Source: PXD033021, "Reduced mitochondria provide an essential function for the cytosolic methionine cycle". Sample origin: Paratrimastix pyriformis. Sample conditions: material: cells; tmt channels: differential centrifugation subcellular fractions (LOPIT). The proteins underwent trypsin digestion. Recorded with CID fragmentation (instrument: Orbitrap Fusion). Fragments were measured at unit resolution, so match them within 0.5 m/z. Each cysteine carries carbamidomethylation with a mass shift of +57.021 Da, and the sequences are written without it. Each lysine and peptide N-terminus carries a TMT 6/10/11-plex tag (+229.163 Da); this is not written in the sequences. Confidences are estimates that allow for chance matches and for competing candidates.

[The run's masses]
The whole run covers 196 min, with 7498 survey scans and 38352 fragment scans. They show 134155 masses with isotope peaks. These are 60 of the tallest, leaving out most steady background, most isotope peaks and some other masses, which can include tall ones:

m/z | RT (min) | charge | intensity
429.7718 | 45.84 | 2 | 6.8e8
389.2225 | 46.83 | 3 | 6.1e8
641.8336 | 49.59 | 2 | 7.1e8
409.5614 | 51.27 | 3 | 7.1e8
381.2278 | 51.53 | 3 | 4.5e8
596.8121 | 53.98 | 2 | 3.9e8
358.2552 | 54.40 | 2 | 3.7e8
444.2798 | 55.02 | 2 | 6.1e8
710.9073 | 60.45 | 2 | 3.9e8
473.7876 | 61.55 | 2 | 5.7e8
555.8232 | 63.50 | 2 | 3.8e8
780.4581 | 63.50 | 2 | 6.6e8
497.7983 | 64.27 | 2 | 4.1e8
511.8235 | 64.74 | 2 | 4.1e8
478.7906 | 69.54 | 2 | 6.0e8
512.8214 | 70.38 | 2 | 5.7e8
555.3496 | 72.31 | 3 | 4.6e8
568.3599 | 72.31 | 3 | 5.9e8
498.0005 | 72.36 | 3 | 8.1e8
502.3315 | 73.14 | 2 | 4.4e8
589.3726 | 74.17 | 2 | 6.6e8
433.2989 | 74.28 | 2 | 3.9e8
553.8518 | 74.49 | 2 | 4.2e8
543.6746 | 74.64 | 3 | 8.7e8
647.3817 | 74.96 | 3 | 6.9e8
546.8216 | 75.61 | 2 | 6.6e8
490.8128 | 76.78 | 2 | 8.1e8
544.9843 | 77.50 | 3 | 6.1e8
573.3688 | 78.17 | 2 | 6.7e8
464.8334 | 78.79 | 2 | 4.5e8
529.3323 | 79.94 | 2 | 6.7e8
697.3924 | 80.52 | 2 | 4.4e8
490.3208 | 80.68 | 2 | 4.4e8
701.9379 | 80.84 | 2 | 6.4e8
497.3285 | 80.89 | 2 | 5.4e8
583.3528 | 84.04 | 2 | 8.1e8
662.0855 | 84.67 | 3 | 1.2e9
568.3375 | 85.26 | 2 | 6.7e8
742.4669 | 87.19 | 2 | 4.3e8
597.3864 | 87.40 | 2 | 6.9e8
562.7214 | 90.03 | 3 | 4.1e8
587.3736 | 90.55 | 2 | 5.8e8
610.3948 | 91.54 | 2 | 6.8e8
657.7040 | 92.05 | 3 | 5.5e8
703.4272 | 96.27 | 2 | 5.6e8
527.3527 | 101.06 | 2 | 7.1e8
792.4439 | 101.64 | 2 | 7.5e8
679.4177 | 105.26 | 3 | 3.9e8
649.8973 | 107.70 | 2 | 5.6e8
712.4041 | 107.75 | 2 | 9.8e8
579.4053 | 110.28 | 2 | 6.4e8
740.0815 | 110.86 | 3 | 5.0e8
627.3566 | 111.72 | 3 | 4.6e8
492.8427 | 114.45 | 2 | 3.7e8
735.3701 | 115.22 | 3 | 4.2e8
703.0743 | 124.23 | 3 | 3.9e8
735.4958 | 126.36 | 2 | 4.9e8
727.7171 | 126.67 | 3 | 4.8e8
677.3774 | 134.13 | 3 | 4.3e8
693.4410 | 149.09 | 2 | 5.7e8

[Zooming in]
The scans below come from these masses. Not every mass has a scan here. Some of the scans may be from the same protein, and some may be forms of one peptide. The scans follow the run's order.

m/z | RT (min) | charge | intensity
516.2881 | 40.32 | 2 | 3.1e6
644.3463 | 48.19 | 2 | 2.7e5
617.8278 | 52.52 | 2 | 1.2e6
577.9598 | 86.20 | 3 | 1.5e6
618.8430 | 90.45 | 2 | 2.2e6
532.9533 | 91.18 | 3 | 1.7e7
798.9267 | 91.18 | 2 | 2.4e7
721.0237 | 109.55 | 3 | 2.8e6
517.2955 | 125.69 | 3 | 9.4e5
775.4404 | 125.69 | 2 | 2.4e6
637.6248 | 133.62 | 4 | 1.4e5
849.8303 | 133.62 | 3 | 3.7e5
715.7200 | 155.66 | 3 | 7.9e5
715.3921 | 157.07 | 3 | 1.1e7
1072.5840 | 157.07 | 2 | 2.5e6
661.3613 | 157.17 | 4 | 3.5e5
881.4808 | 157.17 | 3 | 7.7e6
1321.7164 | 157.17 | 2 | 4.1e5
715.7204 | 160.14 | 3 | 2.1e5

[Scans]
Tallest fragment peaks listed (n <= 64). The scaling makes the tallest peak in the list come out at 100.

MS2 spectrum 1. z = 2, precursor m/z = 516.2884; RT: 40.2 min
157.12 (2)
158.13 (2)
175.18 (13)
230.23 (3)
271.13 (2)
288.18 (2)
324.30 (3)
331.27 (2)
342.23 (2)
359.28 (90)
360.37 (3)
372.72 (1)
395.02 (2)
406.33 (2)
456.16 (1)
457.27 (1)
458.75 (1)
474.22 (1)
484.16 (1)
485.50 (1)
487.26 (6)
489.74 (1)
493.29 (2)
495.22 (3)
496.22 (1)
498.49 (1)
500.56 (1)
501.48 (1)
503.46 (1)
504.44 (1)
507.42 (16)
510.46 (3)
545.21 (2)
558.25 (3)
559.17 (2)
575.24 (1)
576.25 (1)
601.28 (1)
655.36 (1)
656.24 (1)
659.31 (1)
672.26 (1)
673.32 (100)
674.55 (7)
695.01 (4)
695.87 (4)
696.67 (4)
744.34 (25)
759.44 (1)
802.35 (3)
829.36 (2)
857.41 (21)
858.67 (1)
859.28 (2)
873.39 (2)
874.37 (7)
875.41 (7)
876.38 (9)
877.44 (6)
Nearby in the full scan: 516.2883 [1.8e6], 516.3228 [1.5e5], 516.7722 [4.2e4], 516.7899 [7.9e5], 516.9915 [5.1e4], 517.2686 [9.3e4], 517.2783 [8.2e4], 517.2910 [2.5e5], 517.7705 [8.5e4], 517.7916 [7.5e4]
Shortlist: {"EQADAIR": 0.99}
Peak assignments: y1-NH3 (158.13), y1 (175.18), y3-NH3 (342.23), y3 or b1 (359.28), b2 (487.26), prec-H2O^2 (507.42), b3 (558.25), y6 (673.32), b5 (744.34), b6 (857.41)

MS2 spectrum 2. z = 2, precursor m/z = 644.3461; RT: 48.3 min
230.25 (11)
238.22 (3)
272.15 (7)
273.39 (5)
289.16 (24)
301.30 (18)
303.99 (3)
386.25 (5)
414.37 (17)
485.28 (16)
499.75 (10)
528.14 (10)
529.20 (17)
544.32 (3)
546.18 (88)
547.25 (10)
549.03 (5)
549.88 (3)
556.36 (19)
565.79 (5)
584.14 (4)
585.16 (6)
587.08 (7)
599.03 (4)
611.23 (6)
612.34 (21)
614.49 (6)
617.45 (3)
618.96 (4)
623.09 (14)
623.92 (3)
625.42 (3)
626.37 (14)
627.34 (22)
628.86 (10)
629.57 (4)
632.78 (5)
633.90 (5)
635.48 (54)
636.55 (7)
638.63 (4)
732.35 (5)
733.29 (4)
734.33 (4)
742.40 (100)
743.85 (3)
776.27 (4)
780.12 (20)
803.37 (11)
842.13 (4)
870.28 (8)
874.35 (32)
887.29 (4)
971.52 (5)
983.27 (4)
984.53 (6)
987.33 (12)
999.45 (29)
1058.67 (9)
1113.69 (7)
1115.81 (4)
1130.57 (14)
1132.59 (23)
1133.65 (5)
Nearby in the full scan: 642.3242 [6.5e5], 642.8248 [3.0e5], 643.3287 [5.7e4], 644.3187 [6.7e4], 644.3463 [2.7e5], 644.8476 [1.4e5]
Shortlist: {"ALAAADQENR": 0.99}
Peak assignments: y2-NH3 (272.15), y2 (289.16), b1 (301.30), a2 (386.25), b2 (414.37), b3 (485.28), y4-NH3 (529.20), y4 (546.18), y4 M+1 (547.25), b4 (556.36), b5 (627.34), prec-H2O^2 (635.48), y6 (732.35), b6 (742.40), y7 (803.37), y8 (874.35), a8 (971.52), y9 (987.33), b8 (999.45)

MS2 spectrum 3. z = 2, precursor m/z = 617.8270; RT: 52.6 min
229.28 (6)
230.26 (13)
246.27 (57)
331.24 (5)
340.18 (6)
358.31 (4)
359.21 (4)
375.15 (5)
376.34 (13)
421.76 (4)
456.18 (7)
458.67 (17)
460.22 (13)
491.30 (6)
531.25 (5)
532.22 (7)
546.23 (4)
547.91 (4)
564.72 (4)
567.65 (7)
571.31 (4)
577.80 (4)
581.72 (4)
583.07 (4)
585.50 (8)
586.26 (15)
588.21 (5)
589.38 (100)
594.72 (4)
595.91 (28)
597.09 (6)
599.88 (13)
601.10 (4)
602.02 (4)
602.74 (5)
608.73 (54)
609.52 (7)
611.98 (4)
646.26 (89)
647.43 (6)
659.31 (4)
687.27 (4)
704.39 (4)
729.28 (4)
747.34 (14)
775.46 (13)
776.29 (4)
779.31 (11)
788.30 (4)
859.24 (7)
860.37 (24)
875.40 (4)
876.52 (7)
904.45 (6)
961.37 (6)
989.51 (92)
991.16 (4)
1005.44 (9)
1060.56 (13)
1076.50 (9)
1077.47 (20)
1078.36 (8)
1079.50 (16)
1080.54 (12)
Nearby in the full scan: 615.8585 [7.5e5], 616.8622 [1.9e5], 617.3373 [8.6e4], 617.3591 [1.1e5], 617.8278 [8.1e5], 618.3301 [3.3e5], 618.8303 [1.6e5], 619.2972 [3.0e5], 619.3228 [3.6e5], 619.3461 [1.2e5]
Shortlist: {"TEADTLEAR": 0.99}
Peak assignments: y2 (246.27), b1 (331.24), y3 (375.15), b2 (460.22), b3 (531.25), y5-H2O (571.31), y5 (589.38), prec-H2O^2 (608.73), b4 (646.26), b4 M+1 (647.43), y6-NH3 (687.27), y6 (704.39), b5-H2O (729.28), b5 (747.34), y7 (775.46), y7 M+1 (776.29), b6 (860.37), y8 (904.45), b7 (989.51), b8 (1060.56)

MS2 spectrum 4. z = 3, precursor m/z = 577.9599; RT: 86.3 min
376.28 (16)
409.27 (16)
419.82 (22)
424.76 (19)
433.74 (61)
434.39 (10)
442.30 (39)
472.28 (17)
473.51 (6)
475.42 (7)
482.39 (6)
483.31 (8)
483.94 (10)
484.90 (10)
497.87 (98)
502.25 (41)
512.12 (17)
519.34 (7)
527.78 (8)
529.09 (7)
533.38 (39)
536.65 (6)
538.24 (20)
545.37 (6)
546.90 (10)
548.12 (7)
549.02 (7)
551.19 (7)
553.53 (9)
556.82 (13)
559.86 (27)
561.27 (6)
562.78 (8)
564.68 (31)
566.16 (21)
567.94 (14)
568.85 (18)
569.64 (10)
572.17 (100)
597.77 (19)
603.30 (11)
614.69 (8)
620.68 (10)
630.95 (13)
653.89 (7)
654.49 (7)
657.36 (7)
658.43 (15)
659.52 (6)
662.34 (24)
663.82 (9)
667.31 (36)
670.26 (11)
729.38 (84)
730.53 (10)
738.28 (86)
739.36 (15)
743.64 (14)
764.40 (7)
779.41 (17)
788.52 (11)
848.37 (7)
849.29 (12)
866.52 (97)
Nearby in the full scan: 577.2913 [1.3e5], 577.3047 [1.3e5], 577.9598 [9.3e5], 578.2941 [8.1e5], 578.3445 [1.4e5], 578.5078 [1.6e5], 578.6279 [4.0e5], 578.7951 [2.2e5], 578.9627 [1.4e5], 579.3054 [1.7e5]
Shortlist: {"LEWAHQAEEYAR": 0.99}
Peak assignments: y3 (409.27), y7^2 or b5^2 (433.74), b2 (472.28), b6^2 (497.87), y8^2 (502.25), b7^2 (533.38), y4 (538.24), prec-H2O^3 (572.17), b8^2 (597.77), y10^2 (630.95), b3 (658.43), b3 M+1 (659.52), b9^2 (662.34), y5 (667.31), b4 (729.38), b4 M+1 (730.53), y6 (738.28), y6 M+1 (739.36), b11^2 (779.41), b5 (866.52)

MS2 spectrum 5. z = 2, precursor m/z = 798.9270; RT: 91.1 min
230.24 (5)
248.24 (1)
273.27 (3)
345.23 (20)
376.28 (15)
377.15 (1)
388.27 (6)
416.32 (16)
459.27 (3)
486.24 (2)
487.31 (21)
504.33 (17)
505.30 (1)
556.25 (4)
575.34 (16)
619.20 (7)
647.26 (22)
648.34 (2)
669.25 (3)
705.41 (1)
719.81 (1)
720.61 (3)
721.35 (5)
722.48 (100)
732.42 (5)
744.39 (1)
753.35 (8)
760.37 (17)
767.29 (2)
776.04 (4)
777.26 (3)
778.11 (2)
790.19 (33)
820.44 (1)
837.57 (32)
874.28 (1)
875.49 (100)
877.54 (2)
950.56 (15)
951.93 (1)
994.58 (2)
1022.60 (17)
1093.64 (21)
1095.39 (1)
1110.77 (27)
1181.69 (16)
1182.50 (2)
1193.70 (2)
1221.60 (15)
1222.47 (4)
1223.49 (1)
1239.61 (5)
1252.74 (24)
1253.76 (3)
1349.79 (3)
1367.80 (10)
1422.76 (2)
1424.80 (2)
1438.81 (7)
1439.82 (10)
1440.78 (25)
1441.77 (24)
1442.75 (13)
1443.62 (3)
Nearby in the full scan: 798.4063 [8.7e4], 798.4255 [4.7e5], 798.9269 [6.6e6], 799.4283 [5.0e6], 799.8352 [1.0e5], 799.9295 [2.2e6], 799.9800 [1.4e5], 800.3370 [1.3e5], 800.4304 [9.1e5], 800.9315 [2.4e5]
Shortlist: {"DAACIDFAQK": 0.99}
Peak assignments: b1 (345.23), y1 (376.28), y1 M+1 (377.15), a2 (388.27), b2 (416.32), a3 (459.27), b3 (487.31), y2 (504.33), y2 M+1 (505.30), y3 (575.34), a4 (619.20), b4 (647.26), b4 M+1 (648.34), y4 (722.48), a5 (732.42), b5 (760.37), prec-H2O^2 (790.19), y5 (837.57), b6 (875.49), y6 (950.56), a7 (994.58), b7 (1022.60), b8 or y7-NH3 (1093.64), y7 (1110.77), y8 (1181.69), y8 M+1 (1182.50), a9 (1193.70), b9 (1221.60), b9 M+1 (1222.47), y9 (1252.74), y9 M+1 (1253.76)

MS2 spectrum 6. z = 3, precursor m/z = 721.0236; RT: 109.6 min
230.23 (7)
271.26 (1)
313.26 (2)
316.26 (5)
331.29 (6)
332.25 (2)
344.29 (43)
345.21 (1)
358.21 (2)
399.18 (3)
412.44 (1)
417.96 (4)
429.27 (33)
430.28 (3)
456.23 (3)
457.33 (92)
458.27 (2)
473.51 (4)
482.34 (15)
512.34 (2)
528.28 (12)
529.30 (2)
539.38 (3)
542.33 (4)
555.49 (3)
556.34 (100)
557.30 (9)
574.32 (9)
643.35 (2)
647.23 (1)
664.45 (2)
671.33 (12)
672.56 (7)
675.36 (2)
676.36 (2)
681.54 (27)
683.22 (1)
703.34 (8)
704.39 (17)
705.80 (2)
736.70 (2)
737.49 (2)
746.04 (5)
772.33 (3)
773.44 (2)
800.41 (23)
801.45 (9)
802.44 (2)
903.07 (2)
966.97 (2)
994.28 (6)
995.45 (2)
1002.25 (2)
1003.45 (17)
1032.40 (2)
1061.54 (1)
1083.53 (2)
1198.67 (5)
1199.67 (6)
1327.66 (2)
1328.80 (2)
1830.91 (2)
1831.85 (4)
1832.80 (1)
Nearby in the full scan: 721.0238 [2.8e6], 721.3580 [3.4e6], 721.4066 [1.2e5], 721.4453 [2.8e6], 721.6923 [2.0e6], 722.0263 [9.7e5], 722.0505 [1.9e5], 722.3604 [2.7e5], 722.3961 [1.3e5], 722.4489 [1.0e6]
Shortlist: {"GAALEEPWDELGSMDRR": 0.99}
Peak assignments: y2-H2O (313.26), y2 (331.29), b2 (358.21), y7^2 (417.96), b3 (429.27), b3 M+1 (430.28), y8^2 (482.34), b4 (542.33), b5 (671.33), y11^2 (681.54), y6-H2O (703.34), y6-NH3 (704.39), y12^2 (746.04), b6 (800.41), b6 M+1 (801.45), b16^2 (994.28), b8 (1083.53), b9 (1198.67), b10 (1327.66), b10 M+1 (1328.80), b15 (1830.91)

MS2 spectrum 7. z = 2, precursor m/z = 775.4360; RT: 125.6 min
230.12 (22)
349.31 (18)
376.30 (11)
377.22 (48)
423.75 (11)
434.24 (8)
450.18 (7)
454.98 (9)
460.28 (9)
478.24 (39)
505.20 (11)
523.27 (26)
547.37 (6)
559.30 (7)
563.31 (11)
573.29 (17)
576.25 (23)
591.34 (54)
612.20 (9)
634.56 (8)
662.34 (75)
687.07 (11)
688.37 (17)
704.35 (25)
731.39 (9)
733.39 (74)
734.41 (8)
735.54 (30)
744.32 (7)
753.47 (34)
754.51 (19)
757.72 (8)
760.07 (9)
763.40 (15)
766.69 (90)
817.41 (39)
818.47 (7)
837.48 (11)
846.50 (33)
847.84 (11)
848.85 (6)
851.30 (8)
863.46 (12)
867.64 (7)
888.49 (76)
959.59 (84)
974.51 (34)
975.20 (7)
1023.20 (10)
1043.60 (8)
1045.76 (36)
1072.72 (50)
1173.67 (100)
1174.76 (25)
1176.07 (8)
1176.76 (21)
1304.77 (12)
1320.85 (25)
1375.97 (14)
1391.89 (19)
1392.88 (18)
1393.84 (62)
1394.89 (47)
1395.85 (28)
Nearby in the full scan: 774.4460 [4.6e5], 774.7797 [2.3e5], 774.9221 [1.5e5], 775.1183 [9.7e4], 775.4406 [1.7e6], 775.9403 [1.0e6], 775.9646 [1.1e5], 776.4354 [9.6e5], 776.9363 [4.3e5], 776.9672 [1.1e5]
Shortlist: {"FTLAALQAMQAR": 0.90}
Peak assignments: a1 (349.31), b1 (377.22), a2 (450.18), b2-H2O (460.28), b2 (478.24), y4 (505.20), y5-NH3 (559.30), a3 (563.31), b3-H2O (573.29), y5 (576.25), b3 (591.34), a4 (634.56), b4 (662.34), y6 (704.35), b5 (733.39), b5 M+1 (734.41), prec-H2O^2 (766.69), y7 (817.41), b6 (846.50), y8 (888.49), y9 (959.59), b7 (974.51), y10 (1072.72), y11 (1173.67), y11 M+1 (1174.76), b9 (1176.76), b10 (1304.77)

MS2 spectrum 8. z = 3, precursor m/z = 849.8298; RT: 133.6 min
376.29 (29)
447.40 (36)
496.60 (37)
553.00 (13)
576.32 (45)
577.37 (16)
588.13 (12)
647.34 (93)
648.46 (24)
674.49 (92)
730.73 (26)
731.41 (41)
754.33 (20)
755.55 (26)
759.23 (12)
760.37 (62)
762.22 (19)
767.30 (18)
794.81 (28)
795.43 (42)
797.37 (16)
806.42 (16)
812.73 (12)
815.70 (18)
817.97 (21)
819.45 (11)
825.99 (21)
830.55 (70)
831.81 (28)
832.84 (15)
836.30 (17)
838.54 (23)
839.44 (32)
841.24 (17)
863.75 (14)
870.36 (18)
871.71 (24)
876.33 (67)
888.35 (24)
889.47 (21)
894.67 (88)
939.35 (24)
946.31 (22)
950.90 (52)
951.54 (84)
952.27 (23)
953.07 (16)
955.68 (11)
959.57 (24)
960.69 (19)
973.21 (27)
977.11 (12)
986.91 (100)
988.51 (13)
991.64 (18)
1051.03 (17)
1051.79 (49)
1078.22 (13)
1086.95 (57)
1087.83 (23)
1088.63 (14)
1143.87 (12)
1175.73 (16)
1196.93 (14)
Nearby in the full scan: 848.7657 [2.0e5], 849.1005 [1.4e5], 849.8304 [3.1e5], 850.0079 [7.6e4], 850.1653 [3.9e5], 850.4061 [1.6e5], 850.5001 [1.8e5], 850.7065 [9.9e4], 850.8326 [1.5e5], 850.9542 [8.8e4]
Shortlist: {"KAFADLAGDLQAQLAEAK": 0.99}
Peak assignments: y1 (376.29), y2 (447.40), b5^2 (496.60), b6^2 (553.00), y3 (576.32), y3 M+1 (577.37), y4 (647.34), y4 M+1 (648.46), b9^2 (674.49), b10^2 (731.41), y5 (760.37), b11^2 (795.43), b12^2 (830.55), y14^2 (836.30), b4 (876.33), y6 (888.35), b13^2 (894.67), b14^2 (951.54), y7 (959.57), b15^2 (986.91), b5 (991.64), b16^2 (1051.03), b17^2 (1086.95), b7 (1175.73)

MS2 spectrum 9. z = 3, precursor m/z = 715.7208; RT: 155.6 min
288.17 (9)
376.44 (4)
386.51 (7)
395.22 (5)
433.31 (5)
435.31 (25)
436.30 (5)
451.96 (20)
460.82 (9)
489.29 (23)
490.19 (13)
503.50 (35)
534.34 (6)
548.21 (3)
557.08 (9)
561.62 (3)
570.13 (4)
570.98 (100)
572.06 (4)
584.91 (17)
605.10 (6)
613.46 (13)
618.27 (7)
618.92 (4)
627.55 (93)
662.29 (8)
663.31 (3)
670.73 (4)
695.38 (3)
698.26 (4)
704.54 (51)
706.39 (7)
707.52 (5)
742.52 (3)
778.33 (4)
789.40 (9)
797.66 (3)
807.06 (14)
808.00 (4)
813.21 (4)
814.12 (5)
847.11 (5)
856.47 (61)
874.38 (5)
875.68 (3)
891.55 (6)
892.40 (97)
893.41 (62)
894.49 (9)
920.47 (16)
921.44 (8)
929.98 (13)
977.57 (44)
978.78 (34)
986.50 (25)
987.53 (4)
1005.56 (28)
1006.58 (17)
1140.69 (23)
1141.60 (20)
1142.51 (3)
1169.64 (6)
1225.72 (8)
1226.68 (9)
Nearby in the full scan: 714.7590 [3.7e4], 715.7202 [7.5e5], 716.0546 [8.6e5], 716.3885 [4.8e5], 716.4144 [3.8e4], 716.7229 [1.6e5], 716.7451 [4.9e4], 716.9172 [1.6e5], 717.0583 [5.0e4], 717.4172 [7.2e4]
Shortlist: {"FVETTLGYLNDQ(+0.98)VFLR": 0.60, "FVETTLGYLN(+0.98)DQVFLR": 0.30}
The fragments leave the site open.
Peak assignments, assuming the first: y2 (288.17), y3 (435.31), y3 M+1 (436.30), b6^2 (460.82), b7^2 (489.29), y8^2 (503.50), y4 (534.34), b8^2 (570.98), y9^2 (584.91), y10^2 (613.46), b9^2 (627.55), b4 (706.39), y6 (778.33), b5-H2O (789.40), y7-H2O (874.38), y7 (892.40), y7 M+1 (893.41), b6 (920.47), b6 M+1 (921.44), b7 (977.57), b15^2 (986.50), y8 (1005.56), y8 M+1 (1006.58), b8 (1140.69), b8 M+1 (1141.60), y10 (1225.72)

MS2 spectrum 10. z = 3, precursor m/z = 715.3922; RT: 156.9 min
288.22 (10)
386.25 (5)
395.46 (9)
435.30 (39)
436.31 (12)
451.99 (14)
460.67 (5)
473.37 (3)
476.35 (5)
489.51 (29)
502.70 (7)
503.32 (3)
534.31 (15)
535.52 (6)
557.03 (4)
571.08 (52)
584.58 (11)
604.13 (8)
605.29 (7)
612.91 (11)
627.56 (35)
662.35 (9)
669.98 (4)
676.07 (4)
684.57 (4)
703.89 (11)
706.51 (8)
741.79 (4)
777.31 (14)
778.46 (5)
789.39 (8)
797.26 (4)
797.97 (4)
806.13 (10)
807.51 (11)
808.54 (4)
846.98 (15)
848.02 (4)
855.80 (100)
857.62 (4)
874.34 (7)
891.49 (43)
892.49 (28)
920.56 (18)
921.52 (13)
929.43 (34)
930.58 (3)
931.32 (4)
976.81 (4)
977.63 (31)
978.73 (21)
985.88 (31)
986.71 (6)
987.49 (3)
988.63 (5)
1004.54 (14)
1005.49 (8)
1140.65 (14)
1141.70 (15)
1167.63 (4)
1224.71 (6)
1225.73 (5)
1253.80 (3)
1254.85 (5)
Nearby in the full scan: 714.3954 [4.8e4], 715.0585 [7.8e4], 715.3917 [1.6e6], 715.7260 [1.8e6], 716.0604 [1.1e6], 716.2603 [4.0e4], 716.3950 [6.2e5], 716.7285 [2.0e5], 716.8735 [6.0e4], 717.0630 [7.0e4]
Shortlist: {"FVETTLGYLNDQVFLR": 0.99}
Peak assignments: y2 (288.22), y3 (435.30), y3 M+1 (436.31), b2 (476.35), b7^2 (489.51), y4 (534.31), b8^2 (571.08), y9^2 (584.58), y10^2 (612.91), b9^2 (627.56), y5 (662.35), b10^2 (684.57), b4 (706.51), y6 (777.31), y6 M+1 (778.46), b5-H2O (789.39), b12^2 (806.13), b5 (807.51), b5 M+1 (808.54), b13^2 (855.80), y7 (891.49), y7 M+1 (892.49), b6 (920.56), b6 M+1 (921.52), b14^2 (929.43), b7 (977.63), b7 M+1 (978.73), b15^2 (985.88), y8 (1004.54), y8 M+1 (1005.49), b8 (1140.65), y9 (1167.63), y10 (1224.71), y10 M+1 (1225.73), b9 (1253.80)

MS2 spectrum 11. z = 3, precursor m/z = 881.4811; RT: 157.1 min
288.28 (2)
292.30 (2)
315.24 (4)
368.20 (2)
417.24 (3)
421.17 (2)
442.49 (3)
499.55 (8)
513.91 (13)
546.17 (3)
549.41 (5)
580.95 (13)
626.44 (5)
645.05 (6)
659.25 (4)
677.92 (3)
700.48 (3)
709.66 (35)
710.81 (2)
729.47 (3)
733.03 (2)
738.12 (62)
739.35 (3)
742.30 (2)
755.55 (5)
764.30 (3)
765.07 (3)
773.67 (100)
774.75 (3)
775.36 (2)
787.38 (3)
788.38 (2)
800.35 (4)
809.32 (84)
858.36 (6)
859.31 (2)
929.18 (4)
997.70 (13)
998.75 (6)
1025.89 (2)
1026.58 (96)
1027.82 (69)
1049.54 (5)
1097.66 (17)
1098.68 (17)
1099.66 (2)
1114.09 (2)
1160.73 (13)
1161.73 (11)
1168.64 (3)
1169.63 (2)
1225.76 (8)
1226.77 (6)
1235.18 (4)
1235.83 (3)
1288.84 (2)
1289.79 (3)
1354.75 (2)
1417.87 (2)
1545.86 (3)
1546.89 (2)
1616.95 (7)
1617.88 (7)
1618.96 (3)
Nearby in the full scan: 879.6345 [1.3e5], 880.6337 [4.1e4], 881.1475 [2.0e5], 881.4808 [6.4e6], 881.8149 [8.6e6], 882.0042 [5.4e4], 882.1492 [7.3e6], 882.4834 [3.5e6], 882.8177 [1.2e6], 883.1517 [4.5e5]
Shortlist: {"IVAIEELYQEGAAPAAQLEELR": 0.99}
Peak assignments: y2 (288.28), a1 (315.24), y3 (417.24), b2 (442.49), y9^2 (513.91), y10^2 (549.41), b8^2 (580.95), b4 (626.44), y13^2 (677.92), b10^2 (709.66), y14-H2O^2 (733.03), b11^2 (738.12), b5 (755.55), b12^2 (773.67), y6 (787.38), b13^2 (809.32), b7 (997.70), b7 M+1 (998.75), y9 (1026.58), y10 (1097.66), b8 (1160.73), b8 M+1 (1161.73), y11 (1168.64), y11 M+1 (1169.63), y12 (1225.76), y12 M+1 (1226.77), b9 (1288.84), y13 (1354.75), b10 (1417.87), b12 (1545.86), b12 M+1 (1546.89), b13 (1616.95), b13 M+1 (1617.88)

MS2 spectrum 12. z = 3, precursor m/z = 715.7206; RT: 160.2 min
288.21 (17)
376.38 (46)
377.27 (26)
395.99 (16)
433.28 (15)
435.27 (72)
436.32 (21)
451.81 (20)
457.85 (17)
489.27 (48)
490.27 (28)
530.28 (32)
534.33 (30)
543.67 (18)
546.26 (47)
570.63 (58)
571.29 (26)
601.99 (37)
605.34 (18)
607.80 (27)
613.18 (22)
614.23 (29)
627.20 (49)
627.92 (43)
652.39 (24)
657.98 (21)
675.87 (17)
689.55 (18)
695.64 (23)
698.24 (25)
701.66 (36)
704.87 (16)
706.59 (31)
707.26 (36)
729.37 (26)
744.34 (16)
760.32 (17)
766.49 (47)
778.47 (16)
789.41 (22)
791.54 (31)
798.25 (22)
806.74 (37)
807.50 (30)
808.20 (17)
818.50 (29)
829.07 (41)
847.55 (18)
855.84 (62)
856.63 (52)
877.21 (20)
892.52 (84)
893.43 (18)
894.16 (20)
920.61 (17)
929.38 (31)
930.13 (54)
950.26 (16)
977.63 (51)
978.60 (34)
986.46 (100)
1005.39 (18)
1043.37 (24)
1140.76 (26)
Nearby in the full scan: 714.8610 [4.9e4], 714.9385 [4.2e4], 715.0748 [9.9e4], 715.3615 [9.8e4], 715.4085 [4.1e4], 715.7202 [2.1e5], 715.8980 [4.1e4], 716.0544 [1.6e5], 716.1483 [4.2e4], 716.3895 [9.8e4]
Against scan 10, this peptide measures about 0.99 Da heavier. The peaks in common include scan 10's b6, b7, b8, b13^2, b14^2, y2, y3 and y4.
Shortlist: {"FVETTLGYLNDQ(+0.98)VFLR": 0.85, "FVETTLGYLN(+0.98)DQVFLR": 0.10}
The fragments leave the site open.
Peak assignments, assuming the first: y2 (288.21), y3 (435.27), y3 M+1 (436.32), y4 (534.33), b3 (605.34), b4 (706.59), y6 (778.47), b5-H2O (789.41), b12^2 (806.74), b13^2 (855.84), y7 (892.52), y7 M+1 (893.43), b6 (920.61), b14^2 (929.38), b7 (977.63), b7 M+1 (978.60), b15^2 (986.46), b8 (1140.76)

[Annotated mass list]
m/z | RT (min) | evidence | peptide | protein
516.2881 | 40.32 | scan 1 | EQADAIR | Alpha-actinin A (A0ABQ8U4V7)
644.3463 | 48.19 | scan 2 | ALAAADQENR | Alpha-actinin A (A0ABQ8U4V7)
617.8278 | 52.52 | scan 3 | TEADTLEAR | Alpha-actinin A (A0ABQ8U4V7)
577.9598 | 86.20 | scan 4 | LEWAHQAEEYAR | Alpha-actinin A (A0ABQ8U4V7)
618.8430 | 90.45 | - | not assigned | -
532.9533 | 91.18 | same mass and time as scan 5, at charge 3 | DAACIDFAQK | Alpha-actinin A (A0ABQ8U4V7)
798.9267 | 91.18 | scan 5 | DAACIDFAQK | Alpha-actinin A (A0ABQ8U4V7)
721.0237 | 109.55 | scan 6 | GAALEEPWDELGSMDRR | Alpha-actinin A (A0ABQ8U4V7)
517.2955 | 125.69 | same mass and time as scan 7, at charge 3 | FTLAALQAMQAR | Alpha-actinin A (A0ABQ8U4V7)
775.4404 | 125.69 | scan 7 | FTLAALQAMQAR | Alpha-actinin A (A0ABQ8U4V7)
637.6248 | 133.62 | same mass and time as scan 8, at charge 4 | KAFADLAGDLQAQLAEAK | Alpha-actinin A (A0ABQ8U4V7)
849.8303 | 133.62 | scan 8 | KAFADLAGDLQAQLAEAK | Alpha-actinin A (A0ABQ8U4V7)
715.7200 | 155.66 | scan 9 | FVETTLGYLNDQ(+0.98)VFLR (site uncertain) | Alpha-actinin A (A0ABQ8U4V7)
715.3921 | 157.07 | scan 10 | FVETTLGYLNDQVFLR | Alpha-actinin A (A0ABQ8U4V7)
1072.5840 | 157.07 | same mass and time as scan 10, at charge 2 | FVETTLGYLNDQVFLR | Alpha-actinin A (A0ABQ8U4V7)
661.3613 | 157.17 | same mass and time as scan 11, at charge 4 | IVAIEELYQEGAAPAAQLEELR | Alpha-actinin A (A0ABQ8U4V7)
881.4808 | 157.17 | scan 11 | IVAIEELYQEGAAPAAQLEELR | Alpha-actinin A (A0ABQ8U4V7)
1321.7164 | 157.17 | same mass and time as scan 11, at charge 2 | IVAIEELYQEGAAPAAQLEELR | Alpha-actinin A (A0ABQ8U4V7)
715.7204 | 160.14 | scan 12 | FVETTLGYLNDQ(+0.98)VFLR (site uncertain) | Alpha-actinin A (A0ABQ8U4V7)

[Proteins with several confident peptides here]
- Scans 1, 2, 3, 4, 5, 6, 7, 8, 9, 10, 11 and 12: 10 peptides of Alpha-actinin A (PAPYR_10900, A0ABQ8U4V7). These scans cover residues 897-918, 968-979, 997-1003, 1018-1027, 1040-1051, 1096-1104, 1115-1131, 1160-1175, 1192-1201 and 1330-1347 of its 1554 residues.